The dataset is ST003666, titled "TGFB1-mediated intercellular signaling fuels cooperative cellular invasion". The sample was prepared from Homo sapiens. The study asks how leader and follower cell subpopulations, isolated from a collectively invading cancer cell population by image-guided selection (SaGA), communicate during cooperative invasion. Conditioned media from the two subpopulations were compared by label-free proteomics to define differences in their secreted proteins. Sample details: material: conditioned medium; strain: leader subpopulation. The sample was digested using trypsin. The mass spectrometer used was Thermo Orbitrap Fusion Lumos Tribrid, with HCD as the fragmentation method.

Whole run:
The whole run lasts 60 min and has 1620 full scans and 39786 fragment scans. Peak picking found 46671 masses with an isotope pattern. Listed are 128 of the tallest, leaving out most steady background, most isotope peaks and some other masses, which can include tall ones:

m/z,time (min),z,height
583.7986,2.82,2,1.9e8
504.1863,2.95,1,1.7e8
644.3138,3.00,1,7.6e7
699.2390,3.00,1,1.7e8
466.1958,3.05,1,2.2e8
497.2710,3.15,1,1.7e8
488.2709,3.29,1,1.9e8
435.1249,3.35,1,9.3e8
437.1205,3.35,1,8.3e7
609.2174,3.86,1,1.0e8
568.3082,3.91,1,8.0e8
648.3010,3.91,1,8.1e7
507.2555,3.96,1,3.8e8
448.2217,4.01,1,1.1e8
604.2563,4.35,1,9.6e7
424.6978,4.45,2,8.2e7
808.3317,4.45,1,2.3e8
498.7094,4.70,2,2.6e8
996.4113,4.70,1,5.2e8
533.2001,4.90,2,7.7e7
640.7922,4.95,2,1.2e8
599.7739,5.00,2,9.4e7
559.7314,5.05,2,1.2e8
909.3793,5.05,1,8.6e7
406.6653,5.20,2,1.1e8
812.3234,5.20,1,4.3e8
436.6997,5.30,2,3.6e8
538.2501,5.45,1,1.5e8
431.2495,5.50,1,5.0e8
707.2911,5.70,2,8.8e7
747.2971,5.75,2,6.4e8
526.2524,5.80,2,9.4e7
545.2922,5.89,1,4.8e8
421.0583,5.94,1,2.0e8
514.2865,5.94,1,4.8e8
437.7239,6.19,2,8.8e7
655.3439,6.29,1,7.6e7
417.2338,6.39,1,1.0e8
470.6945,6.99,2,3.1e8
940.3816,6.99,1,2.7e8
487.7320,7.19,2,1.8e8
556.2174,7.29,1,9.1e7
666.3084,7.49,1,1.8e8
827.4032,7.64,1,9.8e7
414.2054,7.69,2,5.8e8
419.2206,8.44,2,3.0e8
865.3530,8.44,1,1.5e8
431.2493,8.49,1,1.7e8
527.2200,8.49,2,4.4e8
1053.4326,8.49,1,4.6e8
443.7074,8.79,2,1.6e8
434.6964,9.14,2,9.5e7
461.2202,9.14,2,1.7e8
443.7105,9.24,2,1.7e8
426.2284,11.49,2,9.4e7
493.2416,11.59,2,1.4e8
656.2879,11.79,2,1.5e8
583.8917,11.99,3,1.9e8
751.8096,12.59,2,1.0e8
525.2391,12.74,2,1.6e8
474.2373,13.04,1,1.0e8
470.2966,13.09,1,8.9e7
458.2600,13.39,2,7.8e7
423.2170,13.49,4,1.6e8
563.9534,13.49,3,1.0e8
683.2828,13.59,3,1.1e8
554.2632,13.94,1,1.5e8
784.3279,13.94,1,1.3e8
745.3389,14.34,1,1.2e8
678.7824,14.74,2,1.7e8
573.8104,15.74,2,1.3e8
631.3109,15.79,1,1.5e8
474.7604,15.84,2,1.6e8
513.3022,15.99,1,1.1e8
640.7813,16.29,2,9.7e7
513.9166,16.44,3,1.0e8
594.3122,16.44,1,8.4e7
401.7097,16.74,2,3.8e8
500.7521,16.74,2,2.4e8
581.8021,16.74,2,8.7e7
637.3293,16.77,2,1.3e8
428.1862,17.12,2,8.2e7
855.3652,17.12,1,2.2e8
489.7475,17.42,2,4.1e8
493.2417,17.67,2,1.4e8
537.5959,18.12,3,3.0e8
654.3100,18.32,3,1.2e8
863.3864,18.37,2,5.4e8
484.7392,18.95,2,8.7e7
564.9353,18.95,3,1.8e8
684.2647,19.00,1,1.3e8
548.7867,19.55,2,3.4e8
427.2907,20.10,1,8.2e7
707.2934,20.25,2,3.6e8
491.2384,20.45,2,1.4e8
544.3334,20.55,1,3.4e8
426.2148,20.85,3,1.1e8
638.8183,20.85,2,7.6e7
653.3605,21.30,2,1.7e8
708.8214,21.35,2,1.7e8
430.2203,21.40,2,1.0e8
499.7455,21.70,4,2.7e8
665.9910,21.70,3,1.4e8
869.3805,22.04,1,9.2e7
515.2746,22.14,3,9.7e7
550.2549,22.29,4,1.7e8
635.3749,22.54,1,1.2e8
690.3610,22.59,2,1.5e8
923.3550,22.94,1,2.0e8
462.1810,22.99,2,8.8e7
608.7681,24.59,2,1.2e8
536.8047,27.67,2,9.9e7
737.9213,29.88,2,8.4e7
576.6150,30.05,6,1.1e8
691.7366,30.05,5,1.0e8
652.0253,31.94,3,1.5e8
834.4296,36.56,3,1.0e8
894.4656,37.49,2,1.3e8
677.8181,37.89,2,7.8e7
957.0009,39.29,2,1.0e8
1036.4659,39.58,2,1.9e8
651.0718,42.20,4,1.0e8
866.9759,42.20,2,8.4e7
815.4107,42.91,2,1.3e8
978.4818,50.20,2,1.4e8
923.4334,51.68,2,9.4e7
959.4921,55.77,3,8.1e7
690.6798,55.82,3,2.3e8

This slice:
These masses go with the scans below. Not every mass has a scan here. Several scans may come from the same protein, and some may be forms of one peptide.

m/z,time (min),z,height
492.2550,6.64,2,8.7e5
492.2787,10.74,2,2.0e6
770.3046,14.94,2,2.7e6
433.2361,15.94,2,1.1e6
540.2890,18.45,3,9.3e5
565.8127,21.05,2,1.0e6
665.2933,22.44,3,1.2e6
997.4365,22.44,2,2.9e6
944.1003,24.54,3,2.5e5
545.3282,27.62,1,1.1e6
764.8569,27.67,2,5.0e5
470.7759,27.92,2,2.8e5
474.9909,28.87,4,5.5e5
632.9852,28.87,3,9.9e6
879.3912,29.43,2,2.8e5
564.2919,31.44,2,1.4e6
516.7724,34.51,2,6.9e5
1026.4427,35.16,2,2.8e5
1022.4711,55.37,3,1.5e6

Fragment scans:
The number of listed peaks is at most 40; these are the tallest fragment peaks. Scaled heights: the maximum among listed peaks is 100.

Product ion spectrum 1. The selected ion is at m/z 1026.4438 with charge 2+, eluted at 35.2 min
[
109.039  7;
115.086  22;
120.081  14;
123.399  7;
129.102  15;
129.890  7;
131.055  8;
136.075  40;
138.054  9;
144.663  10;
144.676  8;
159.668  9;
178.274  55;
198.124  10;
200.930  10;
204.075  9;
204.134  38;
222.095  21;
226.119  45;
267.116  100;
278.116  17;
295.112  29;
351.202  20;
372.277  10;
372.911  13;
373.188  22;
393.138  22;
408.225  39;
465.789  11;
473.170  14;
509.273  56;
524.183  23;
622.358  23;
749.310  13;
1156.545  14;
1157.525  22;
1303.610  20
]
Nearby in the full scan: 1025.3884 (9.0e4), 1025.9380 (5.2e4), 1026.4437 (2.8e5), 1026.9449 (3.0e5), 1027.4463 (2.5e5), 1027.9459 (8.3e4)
Putative IDs:
1) MYNDPQFGTSC[Carbamidomethyl]EITGFGK	99%
Source protein: Urokinase-type plasminogen activator (PLAU, P00749)
Fragment ions: a2 = 267.116, y5 = 509.273, int PQ = 226.119, immonium Y = 136.075, y4 = 408.225, y2 = 204.134, b2 = 295.112, y6 = 622.358, b4 = 524.183, int PQF = 373.188, y12 = 1303.610, y3 = 351.202, int YN = 278.116, y1-H2O = 129.102, immonium F = 120.081, y11 = 1156.545, int PQ-CO = 198.124

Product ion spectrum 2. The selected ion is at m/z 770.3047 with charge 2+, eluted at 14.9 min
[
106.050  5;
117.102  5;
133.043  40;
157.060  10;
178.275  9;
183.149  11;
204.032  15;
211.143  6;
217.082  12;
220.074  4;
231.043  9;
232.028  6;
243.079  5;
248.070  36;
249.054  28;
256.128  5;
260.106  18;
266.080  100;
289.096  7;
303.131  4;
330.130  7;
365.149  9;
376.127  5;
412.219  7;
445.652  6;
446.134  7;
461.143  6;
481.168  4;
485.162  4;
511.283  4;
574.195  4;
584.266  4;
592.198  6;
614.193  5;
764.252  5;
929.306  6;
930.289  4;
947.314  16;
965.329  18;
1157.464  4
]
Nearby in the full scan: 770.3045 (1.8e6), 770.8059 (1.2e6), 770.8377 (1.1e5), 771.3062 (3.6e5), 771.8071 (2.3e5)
Putative IDs:
1) TDSC[Carbamidomethyl]QGDSGGPLVC[Carbamidomethyl]S	99%
Source protein: Urokinase-type plasminogen activator (PLAU, P00749)
Fragment ions: y2 = 266.080, immonium C(cam) = 133.043, y2-H2O = 248.070, b10 = 965.329, int VC[Carbamidomethyl] = 260.106, b10-H2O = 947.314, b2 = 217.082, int PL-CO = 183.149, y3 = 365.149, int C[Carbamidomethyl]Q = 289.096, b4-H2O = 446.134, b5 = 592.198, int PL = 211.143, int C[Carbamidomethyl]QGD = 461.143, y1 = 106.050, int SC[Carbamidomethyl]Q = 376.127, b7 = 764.252, b5-H2O = 574.195, b12-H2O = 1157.464

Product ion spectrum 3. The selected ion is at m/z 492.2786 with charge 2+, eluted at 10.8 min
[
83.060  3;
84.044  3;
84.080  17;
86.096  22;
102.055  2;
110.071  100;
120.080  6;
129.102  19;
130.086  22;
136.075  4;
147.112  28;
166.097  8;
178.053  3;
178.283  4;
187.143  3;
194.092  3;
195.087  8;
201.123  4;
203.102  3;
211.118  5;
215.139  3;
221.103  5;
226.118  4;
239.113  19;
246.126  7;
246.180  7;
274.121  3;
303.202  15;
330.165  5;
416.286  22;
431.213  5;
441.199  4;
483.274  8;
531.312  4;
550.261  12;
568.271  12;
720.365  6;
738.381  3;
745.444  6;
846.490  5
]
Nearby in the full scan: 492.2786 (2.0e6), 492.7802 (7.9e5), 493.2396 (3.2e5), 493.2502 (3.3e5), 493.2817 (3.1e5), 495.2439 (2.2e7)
Putative IDs:
1) HTTIDIGVK	99%
Source protein: Calponin-3 (CNN3, Q15417)
Fragment ions: immonium H = 110.071, y1 = 147.112, y4 = 416.286, y1-NH3 = 130.086, immonium L/I = 86.096, y1-H2O = 129.102, b2 = 239.113, immonium K-NH3 = 84.080, y3 = 303.202, b5 = 568.271, b5-H2O = 550.261, prec-H2O²⁺ = 483.274, y2 = 246.180, y7 = 745.444, b7-H2O = 720.365, int TID = 330.165, int TTID = 431.213, b2-H2O = 221.103, a2 = 211.118, y8 = 846.490, y5 = 531.312, int TT = 203.102, b7 = 738.381, int TI-CO = 187.143, int TI = 215.139

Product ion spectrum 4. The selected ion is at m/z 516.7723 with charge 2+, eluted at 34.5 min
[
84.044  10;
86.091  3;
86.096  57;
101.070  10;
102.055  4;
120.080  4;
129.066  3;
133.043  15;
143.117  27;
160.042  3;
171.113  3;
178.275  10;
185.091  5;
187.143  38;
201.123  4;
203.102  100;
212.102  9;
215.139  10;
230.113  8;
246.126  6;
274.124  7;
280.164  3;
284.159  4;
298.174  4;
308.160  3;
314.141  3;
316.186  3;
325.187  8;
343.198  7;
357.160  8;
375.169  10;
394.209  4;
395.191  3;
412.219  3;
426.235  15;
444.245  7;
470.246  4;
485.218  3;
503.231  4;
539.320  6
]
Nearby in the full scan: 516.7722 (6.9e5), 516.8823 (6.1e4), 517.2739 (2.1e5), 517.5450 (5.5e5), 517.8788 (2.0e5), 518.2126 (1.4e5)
Putative IDs:
1) TIQTIC[Carbamidomethyl]LPS	99%
Source protein: Urokinase-type plasminogen activator (PLAU, P00749)
Fragment ions: y2 = 203.102, immonium L/I = 86.096, a2 = 187.143, immonium C(cam) = 133.043, b4-H2O = 426.235, immonium Q = 101.070, int TIC[Carbamidomethyl] = 375.169, immonium Q-NH3 = 84.044, b2 = 215.139, int QT-H2O = 212.102, int TIC[Carbamidomethyl]-H2O = 357.160, int QT = 230.113, b3-H2O = 325.187, b3 = 343.198, b4 = 444.245, int IC[Carbamidomethyl] = 274.124, b5-H2O = 539.320, int IC[Carbamidomethyl]-CO = 246.126, y2-H2O = 185.091, int QTIC[Carbamidomethyl] = 503.231, y3-H2O = 298.174, y3 = 316.186

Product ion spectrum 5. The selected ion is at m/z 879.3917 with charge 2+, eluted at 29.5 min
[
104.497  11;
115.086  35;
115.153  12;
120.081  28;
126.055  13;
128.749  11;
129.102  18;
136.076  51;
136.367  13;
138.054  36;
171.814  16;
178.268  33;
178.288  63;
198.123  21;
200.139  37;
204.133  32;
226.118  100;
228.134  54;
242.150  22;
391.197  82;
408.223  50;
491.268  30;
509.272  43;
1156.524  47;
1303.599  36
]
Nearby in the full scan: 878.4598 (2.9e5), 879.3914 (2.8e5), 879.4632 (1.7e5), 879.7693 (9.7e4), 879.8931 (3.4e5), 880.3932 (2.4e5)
Against scan 1, the neutral mass is about 294.10 Da lighter. Shared peaks include that scan's y2, y4, y5, y11 and y12.
Putative IDs:
1) NDPQFGTSC[Carbamidomethyl]EITGFGK	90%
Source protein: Urokinase-type plasminogen activator (PLAU, P00749)
Fragment ions: y4-NH3 = 391.197, y4 = 408.223, y11 = 1156.524, y5 = 509.272, y12 = 1303.599, y2 = 204.133, immonium F = 120.081, y1-H2O = 129.102

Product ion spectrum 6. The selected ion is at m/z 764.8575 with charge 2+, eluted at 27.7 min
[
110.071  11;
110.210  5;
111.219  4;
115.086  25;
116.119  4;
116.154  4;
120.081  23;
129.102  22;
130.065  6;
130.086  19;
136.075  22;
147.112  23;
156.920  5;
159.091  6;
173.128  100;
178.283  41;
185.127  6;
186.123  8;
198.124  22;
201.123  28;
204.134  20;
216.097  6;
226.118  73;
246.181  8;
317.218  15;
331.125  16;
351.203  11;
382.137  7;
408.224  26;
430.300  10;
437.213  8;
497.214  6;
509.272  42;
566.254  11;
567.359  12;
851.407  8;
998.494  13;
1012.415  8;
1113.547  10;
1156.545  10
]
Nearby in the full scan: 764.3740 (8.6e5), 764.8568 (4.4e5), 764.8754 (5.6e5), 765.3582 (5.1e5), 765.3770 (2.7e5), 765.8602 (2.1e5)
Relative to scan 5, this peptide measures about 229.07 Da lighter. Shared peaks include scan 5's y2, y4 and y5.
Putative IDs:
1) PQFGTSC[Carbamidomethyl]EITGFGK	99%
Source protein: Urokinase-type plasminogen activator (PLAU, P00749)
Fragment ions: b2 = 226.118, y5 = 509.272, y4 = 408.224, y1 = 147.112, immonium F = 120.081, y1-H2O = 129.102, a2 = 198.124, y2 = 204.134, y1-NH3 = 130.086, y3 = 351.203, y2-H2O = 186.123

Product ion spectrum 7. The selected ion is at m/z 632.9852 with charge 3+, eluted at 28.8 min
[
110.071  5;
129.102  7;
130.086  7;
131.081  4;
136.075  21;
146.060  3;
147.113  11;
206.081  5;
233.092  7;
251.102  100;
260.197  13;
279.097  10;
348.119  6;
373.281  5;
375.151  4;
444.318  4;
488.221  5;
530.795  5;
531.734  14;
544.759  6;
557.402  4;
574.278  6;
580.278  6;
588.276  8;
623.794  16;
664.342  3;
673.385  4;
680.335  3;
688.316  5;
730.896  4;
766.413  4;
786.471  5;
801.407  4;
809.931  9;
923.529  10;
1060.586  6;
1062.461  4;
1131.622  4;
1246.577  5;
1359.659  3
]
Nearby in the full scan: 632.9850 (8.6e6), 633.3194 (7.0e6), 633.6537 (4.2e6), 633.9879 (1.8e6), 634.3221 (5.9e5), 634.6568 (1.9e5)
Putative IDs:
1) DYSADTLAHHNDIALLK	99%
Source protein: Urokinase-type plasminogen activator (PLAU, P00749)
Fragment ions: a2 = 251.102, immonium Y = 136.075, y2 = 260.197, y1 = 147.113, b2 = 279.097, y8 = 923.529, y15²⁺ = 809.931, y1-H2O = 129.102, y1-NH3 = 130.086, b3-H2O = 348.119, y9 = 1060.586, y9²⁺ = 530.795, immonium H = 110.071, y7 = 786.471, y3 = 373.281, y10 = 1131.622, y13²⁺ = 730.896, y4 = 444.318, y12²⁺ = 673.385, y5 = 557.402, int SADT = 375.151, y14²⁺ = 766.413

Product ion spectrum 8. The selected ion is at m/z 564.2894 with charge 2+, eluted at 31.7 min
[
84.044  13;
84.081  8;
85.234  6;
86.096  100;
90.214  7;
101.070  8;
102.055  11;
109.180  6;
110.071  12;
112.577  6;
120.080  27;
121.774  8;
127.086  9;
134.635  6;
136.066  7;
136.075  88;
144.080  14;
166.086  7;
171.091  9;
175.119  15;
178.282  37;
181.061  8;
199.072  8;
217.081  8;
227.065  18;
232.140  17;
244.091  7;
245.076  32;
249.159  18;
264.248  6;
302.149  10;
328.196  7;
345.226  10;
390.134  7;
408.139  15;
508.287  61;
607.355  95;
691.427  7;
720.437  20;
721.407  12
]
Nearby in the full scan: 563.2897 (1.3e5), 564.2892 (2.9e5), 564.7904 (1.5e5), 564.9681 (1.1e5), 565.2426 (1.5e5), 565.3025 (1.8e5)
Putative IDs:
1) EDYIVYLGR	99%
Source protein: Urokinase-type plasminogen activator (PLAU, P00749)
Fragment ions: immonium L/I = 86.096, y5 = 607.355, immonium Y = 136.075, y4 = 508.287, b2 = 245.076, y6 = 720.437, b2-H2O = 227.065, y2 = 232.140, b3 = 408.139, y1 = 175.119, immonium E-H2O = 84.044, a1 = 102.055, y3 = 345.226, a2 = 217.081, y3-NH3 = 328.196

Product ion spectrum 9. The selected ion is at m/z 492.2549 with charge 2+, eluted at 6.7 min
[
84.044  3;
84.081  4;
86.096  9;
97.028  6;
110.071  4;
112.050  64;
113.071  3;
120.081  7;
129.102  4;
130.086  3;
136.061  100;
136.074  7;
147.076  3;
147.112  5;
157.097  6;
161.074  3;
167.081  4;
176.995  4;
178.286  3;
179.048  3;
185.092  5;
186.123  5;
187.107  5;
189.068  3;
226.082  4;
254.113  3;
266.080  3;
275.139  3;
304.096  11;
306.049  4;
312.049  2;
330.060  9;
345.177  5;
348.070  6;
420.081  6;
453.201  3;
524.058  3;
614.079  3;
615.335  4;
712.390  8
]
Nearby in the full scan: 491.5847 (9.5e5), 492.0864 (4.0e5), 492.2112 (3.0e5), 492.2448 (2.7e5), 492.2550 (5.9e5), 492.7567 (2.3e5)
Putative IDs:
1) PSSPPEELK	80%
Source protein: Urokinase-type plasminogen activator (PLAU, P00749), if the peptide is right
Fragment ions: immonium L/I = 86.096, y6 = 712.390, a2 = 157.097, y1 = 147.112, b2 = 185.092, y5 = 615.335, b2-H2O = 167.081, immonium K-NH3 = 84.081, y1-H2O = 129.102, b3-H2O = 254.113, y1-NH3 = 130.086, immonium E-H2O = 84.044

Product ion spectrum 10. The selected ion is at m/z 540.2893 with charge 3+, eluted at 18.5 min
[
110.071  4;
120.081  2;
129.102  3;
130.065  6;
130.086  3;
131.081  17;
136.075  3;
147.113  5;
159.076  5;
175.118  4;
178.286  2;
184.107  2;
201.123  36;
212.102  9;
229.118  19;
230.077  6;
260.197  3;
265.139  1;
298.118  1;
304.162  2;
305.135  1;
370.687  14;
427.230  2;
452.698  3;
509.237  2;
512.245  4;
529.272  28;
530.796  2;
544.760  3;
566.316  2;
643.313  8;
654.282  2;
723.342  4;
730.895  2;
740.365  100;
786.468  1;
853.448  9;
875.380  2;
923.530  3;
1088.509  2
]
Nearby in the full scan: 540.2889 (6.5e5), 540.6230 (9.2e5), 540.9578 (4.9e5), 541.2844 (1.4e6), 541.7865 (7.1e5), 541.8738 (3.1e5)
Compared with scan 7, this peptide measures about 278.09 Da lighter. Shared peaks include that scan's y1, y2, y7, y8, y9²⁺ and y13²⁺.
Putative IDs:
1) SADTLAHHNDIALLK	90%
Source protein: Urokinase-type plasminogen activator (PLAU, P00749)
Fragment ions: a2 = 131.081, b2 = 159.076, y1 = 147.113, immonium H = 110.071, y2 = 260.197, y1-H2O = 129.102, y1-NH3 = 130.086, y8 = 923.530, y9²⁺ = 530.796, y13²⁺ = 730.895, y10²⁺ = 566.316, y7 = 786.468

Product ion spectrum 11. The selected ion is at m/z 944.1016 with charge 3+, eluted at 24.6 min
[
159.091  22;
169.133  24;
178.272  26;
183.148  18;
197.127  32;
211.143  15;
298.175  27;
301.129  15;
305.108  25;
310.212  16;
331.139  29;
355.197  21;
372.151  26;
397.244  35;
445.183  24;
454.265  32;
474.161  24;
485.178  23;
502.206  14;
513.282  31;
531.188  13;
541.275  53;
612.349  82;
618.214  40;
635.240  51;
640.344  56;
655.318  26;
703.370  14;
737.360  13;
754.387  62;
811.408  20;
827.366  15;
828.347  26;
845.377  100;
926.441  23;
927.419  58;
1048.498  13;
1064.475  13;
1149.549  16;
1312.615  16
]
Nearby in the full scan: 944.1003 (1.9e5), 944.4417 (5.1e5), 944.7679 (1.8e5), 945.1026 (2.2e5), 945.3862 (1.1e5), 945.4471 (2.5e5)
Putative IDs:
1) NEQLFAPSYTETHYTSSGNPQTTTR	60%
Source protein: Disintegrin and metalloproteinase domain-containing protein 19 (ADAM19, Q9H013), if the peptide is right
Fragment ions: b3 = 372.151, y11 = 1149.549, y12 = 1312.615, y6 = 703.370, y10 = 1048.498, b19²⁺ = 1064.475

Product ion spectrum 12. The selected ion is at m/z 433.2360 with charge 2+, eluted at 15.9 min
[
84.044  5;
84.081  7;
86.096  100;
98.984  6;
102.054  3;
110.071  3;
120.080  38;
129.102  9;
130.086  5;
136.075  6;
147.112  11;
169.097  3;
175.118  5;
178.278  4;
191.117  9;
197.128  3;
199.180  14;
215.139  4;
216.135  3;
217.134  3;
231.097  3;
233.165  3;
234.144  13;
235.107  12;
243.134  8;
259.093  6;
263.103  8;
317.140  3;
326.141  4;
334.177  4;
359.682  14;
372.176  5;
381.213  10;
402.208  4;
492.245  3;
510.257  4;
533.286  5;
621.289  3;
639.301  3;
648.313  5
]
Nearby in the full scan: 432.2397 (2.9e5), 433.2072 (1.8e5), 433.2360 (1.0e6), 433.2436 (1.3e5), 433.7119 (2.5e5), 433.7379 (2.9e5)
Putative IDs:
1) ILEEFSK	99%
Source protein: Heterogeneous nuclear ribonucleoprotein Q (SYNCRIP, O60506) (or a close relative)
Fragment ions: immonium L/I = 86.096, immonium F = 120.080, a2 = 199.180, y2 = 234.144, int FS = 235.107, y1 = 147.112, y3 = 381.213, y1-H2O = 129.102, int LE = 243.134, immonium K-NH3 = 84.081, int EE = 259.093, y1-NH3 = 130.086, int LEE = 372.176, immonium E-H2O = 84.044, y4 = 510.257, int LE-CO = 215.139, y2-H2O = 216.135, y5 = 639.301, y4-H2O = 492.245, y5-H2O = 621.289, int EE-CO = 231.097, immonium E = 102.054

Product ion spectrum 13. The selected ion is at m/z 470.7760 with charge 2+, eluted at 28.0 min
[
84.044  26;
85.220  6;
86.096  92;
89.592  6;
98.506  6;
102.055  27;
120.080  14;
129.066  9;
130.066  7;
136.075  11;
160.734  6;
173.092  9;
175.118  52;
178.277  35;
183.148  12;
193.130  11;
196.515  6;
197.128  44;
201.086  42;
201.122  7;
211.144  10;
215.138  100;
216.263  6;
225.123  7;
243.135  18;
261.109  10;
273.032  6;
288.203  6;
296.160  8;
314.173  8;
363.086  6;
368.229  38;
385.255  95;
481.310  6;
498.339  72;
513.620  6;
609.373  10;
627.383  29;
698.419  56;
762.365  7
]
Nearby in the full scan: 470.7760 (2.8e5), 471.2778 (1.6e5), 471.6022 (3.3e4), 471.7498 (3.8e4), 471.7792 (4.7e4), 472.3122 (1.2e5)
Putative IDs:
1) ELAELPLR	99%
Source protein: Vacuolar protein sorting-associated protein 35 (VPS35, Q96QK1)
Fragment ions: a2 = 215.138, y3 = 385.255, immonium L/I = 86.096, y4 = 498.339, y6 = 698.419, y1 = 175.118, int AE = 201.086, y3-NH3 = 368.229, y5 = 627.383, a1 = 102.055, immonium E-H2O = 84.044, b2 = 243.135, int LP-CO = 183.148, y5-H2O = 609.373, int LP = 211.144, int AE-CO = 173.092, b3-H2O = 296.160, b3 = 314.173, b2-H2O = 225.123, y2 = 288.203, y4-NH3 = 481.310

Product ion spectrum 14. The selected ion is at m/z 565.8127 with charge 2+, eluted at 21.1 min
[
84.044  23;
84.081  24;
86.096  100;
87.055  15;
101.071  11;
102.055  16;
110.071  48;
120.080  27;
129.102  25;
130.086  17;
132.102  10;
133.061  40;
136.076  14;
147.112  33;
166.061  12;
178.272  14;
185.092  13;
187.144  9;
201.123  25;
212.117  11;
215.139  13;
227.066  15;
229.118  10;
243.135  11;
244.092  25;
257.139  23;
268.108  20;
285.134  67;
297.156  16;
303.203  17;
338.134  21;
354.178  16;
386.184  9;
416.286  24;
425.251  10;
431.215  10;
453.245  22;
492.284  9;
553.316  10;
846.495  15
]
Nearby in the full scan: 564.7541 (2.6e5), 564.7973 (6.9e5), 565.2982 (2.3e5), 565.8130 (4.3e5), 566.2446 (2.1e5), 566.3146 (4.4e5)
Compared with scan 3, the neutral mass is about 147.07 Da heavier. Recurring here: scan 3's y1, y3, y4 and y8. Moved by the same mass: scan 3's b2 to 386.184 (b3 here).
Putative IDs:
1) FHTTIDIGVK	99%
Source protein: Calponin-3 (CNN3, Q15417)
Fragment ions: immonium L/I = 86.096, b2 = 285.134, immonium H = 110.071, y1 = 147.112, immonium F = 120.080, y1-H2O = 129.102, int ID-CO = 201.123, immonium K-NH3 = 84.081, y4 = 416.286, a2 = 257.139, int HTTI = 453.245, y1-NH3 = 130.086, y3 = 303.203, y8 = 846.495, int TI = 215.139, int TTID = 431.215, int ID = 229.118, b3 = 386.184, int TI-CO = 187.144, y9²⁺ = 492.284

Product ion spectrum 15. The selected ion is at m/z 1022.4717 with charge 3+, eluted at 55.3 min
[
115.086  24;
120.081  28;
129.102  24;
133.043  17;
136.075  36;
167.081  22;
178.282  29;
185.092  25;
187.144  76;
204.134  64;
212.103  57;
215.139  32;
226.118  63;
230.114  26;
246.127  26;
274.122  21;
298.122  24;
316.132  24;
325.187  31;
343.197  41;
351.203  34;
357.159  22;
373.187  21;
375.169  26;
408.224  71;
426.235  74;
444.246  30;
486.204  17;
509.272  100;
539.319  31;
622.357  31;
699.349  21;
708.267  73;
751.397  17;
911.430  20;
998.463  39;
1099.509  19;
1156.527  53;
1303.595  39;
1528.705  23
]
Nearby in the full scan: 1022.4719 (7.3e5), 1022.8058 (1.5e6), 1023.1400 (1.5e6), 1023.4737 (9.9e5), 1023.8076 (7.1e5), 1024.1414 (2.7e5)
Compared with scan 1, this peptide measures about 1013.52 Da heavier. Recurring here: that scan's y2, y3, y4, y5, y6, y11 and y12.
Putative IDs:
1) TIQTIC[Carbamidomethyl]LPSMYNDPQFGTSC[Carbamidomethyl]EITGFGK	99%
Source protein: Urokinase-type plasminogen activator (PLAU, P00749)
Fragment ions: y5 = 509.272, a2 = 187.144, b4-H2O = 426.235, int PSMYND = 708.267, y4 = 408.224, y2 = 204.134, int PQ = 226.118, int QT-H2O = 212.103, y11 = 1156.527, b3 = 343.197, y9 = 998.463, y12 = 1303.595, immonium Y = 136.075, y3 = 351.203, b2 = 215.139, b3-H2O = 325.187, b5-H2O = 539.319, y6 = 622.357, b4 = 444.246, immonium F = 120.081, int QT = 230.114, int IC[Carbamidomethyl]-CO = 246.127, int TIC[Carbamidomethyl] = 375.169, int PS = 185.092, int PSM-H2O = 298.122, int PSM = 316.132, y1-H2O = 129.102, y14 = 1528.705, int PS-H2O = 167.081, int TIC[Carbamidomethyl]-H2O = 357.159, int PQF = 373.187, b6-H2O = 699.349, int IC[Carbamidomethyl] = 274.122, y8 = 911.430, y10 = 1099.509, immonium C(cam) = 133.043, y7 = 751.397

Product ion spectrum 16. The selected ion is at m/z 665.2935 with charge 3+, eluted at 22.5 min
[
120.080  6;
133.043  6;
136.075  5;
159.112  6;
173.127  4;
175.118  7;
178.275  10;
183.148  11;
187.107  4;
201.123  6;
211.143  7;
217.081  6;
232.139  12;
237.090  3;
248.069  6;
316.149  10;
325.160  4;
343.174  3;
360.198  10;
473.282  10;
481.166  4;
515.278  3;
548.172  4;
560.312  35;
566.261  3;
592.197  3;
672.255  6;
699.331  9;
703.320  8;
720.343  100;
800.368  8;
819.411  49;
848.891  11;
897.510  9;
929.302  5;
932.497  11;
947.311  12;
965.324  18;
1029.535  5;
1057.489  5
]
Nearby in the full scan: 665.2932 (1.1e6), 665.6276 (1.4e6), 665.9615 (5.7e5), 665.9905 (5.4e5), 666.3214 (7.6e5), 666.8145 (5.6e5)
Relative to scan 2, the neutral mass is about 454.26 Da heavier. Shared peaks include scan 2's b2, b5 and b10. Shifted by that mass: scan 2's y1 to 560.312 (y5 here), y2 to 720.343 (y6 here), y3 to 819.411 (y7 here).
Putative IDs:
1) TDSC[Carbamidomethyl]QGDSGGPLVC[Carbamidomethyl]SLQGR	99%
Source protein: Urokinase-type plasminogen activator (PLAU, P00749)
Fragment ions: y6 = 720.343, y7 = 819.411, y5 = 560.312, b10 = 965.324, y2 = 232.139, b10-H2O = 947.311, y8 = 932.497, int PL-CO = 183.148, y4 = 473.282, y3 = 360.198, y6-NH3 = 703.320, y1 = 175.118, int PL = 211.143, int SL = 201.123, b2 = 217.081, immonium C(cam) = 133.043, int SC[Carbamidomethyl] = 248.069, y9 = 1029.535, int SL-CO = 173.127, b5 = 592.197, y9²⁺ = 515.278, y3-NH3 = 343.174

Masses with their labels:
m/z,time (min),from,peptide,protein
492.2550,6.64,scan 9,PSSPPEELK (uncertain),"PLAU, if the peptide is right"
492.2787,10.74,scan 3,HTTIDIGVK,CNN3
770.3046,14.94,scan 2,TDSC[Carbamidomethyl]QGDSGGPLVC[Carbamidomethyl]S,PLAU
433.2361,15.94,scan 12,ILEEFSK,SYNCRIP (or a close relative)
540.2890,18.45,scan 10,SADTLAHHNDIALLK,PLAU
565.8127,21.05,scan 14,FHTTIDIGVK,CNN3
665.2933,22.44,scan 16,TDSC[Carbamidomethyl]QGDSGGPLVC[Carbamidomethyl]SLQGR,PLAU
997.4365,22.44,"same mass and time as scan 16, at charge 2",TDSC[Carbamidomethyl]QGDSGGPLVC[Carbamidomethyl]SLQGR,PLAU
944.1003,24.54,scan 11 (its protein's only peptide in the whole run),NEQLFAPSYTETHYTSSGNPQTTTR (uncertain),"ADAM19, if the peptide is right (rests on one peptide)"
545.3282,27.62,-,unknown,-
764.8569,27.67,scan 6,PQFGTSC[Carbamidomethyl]EITGFGK,PLAU
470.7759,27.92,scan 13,ELAELPLR,VPS35
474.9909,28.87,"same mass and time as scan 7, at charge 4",DYSADTLAHHNDIALLK,PLAU
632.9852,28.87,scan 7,DYSADTLAHHNDIALLK,PLAU
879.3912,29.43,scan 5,NDPQFGTSC[Carbamidomethyl]EITGFGK,PLAU
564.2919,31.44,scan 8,EDYIVYLGR,PLAU
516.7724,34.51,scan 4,TIQTIC[Carbamidomethyl]LPS,PLAU
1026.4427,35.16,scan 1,MYNDPQFGTSC[Carbamidomethyl]EITGFGK,PLAU
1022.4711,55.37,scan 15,TIQTIC[Carbamidomethyl]LPSMYNDPQFGTSC[Carbamidomethyl]EITGFGK,PLAU

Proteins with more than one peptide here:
- Scans 1, 2, 4, 5, 6, 7, 8, 10, 15 and 16: 10 peptides of Urokinase-type plasminogen activator (PLAU, P00749). These scans cover residues 233-241, 264-280, 294-320 and 369-387 of its 431 residues. Scan 9 may belong here too.
- Scans 3 and 14: 2 peptides of Calponin-3 (CNN3, Q15417). These scans cover residues 134-143 of its 329 residues.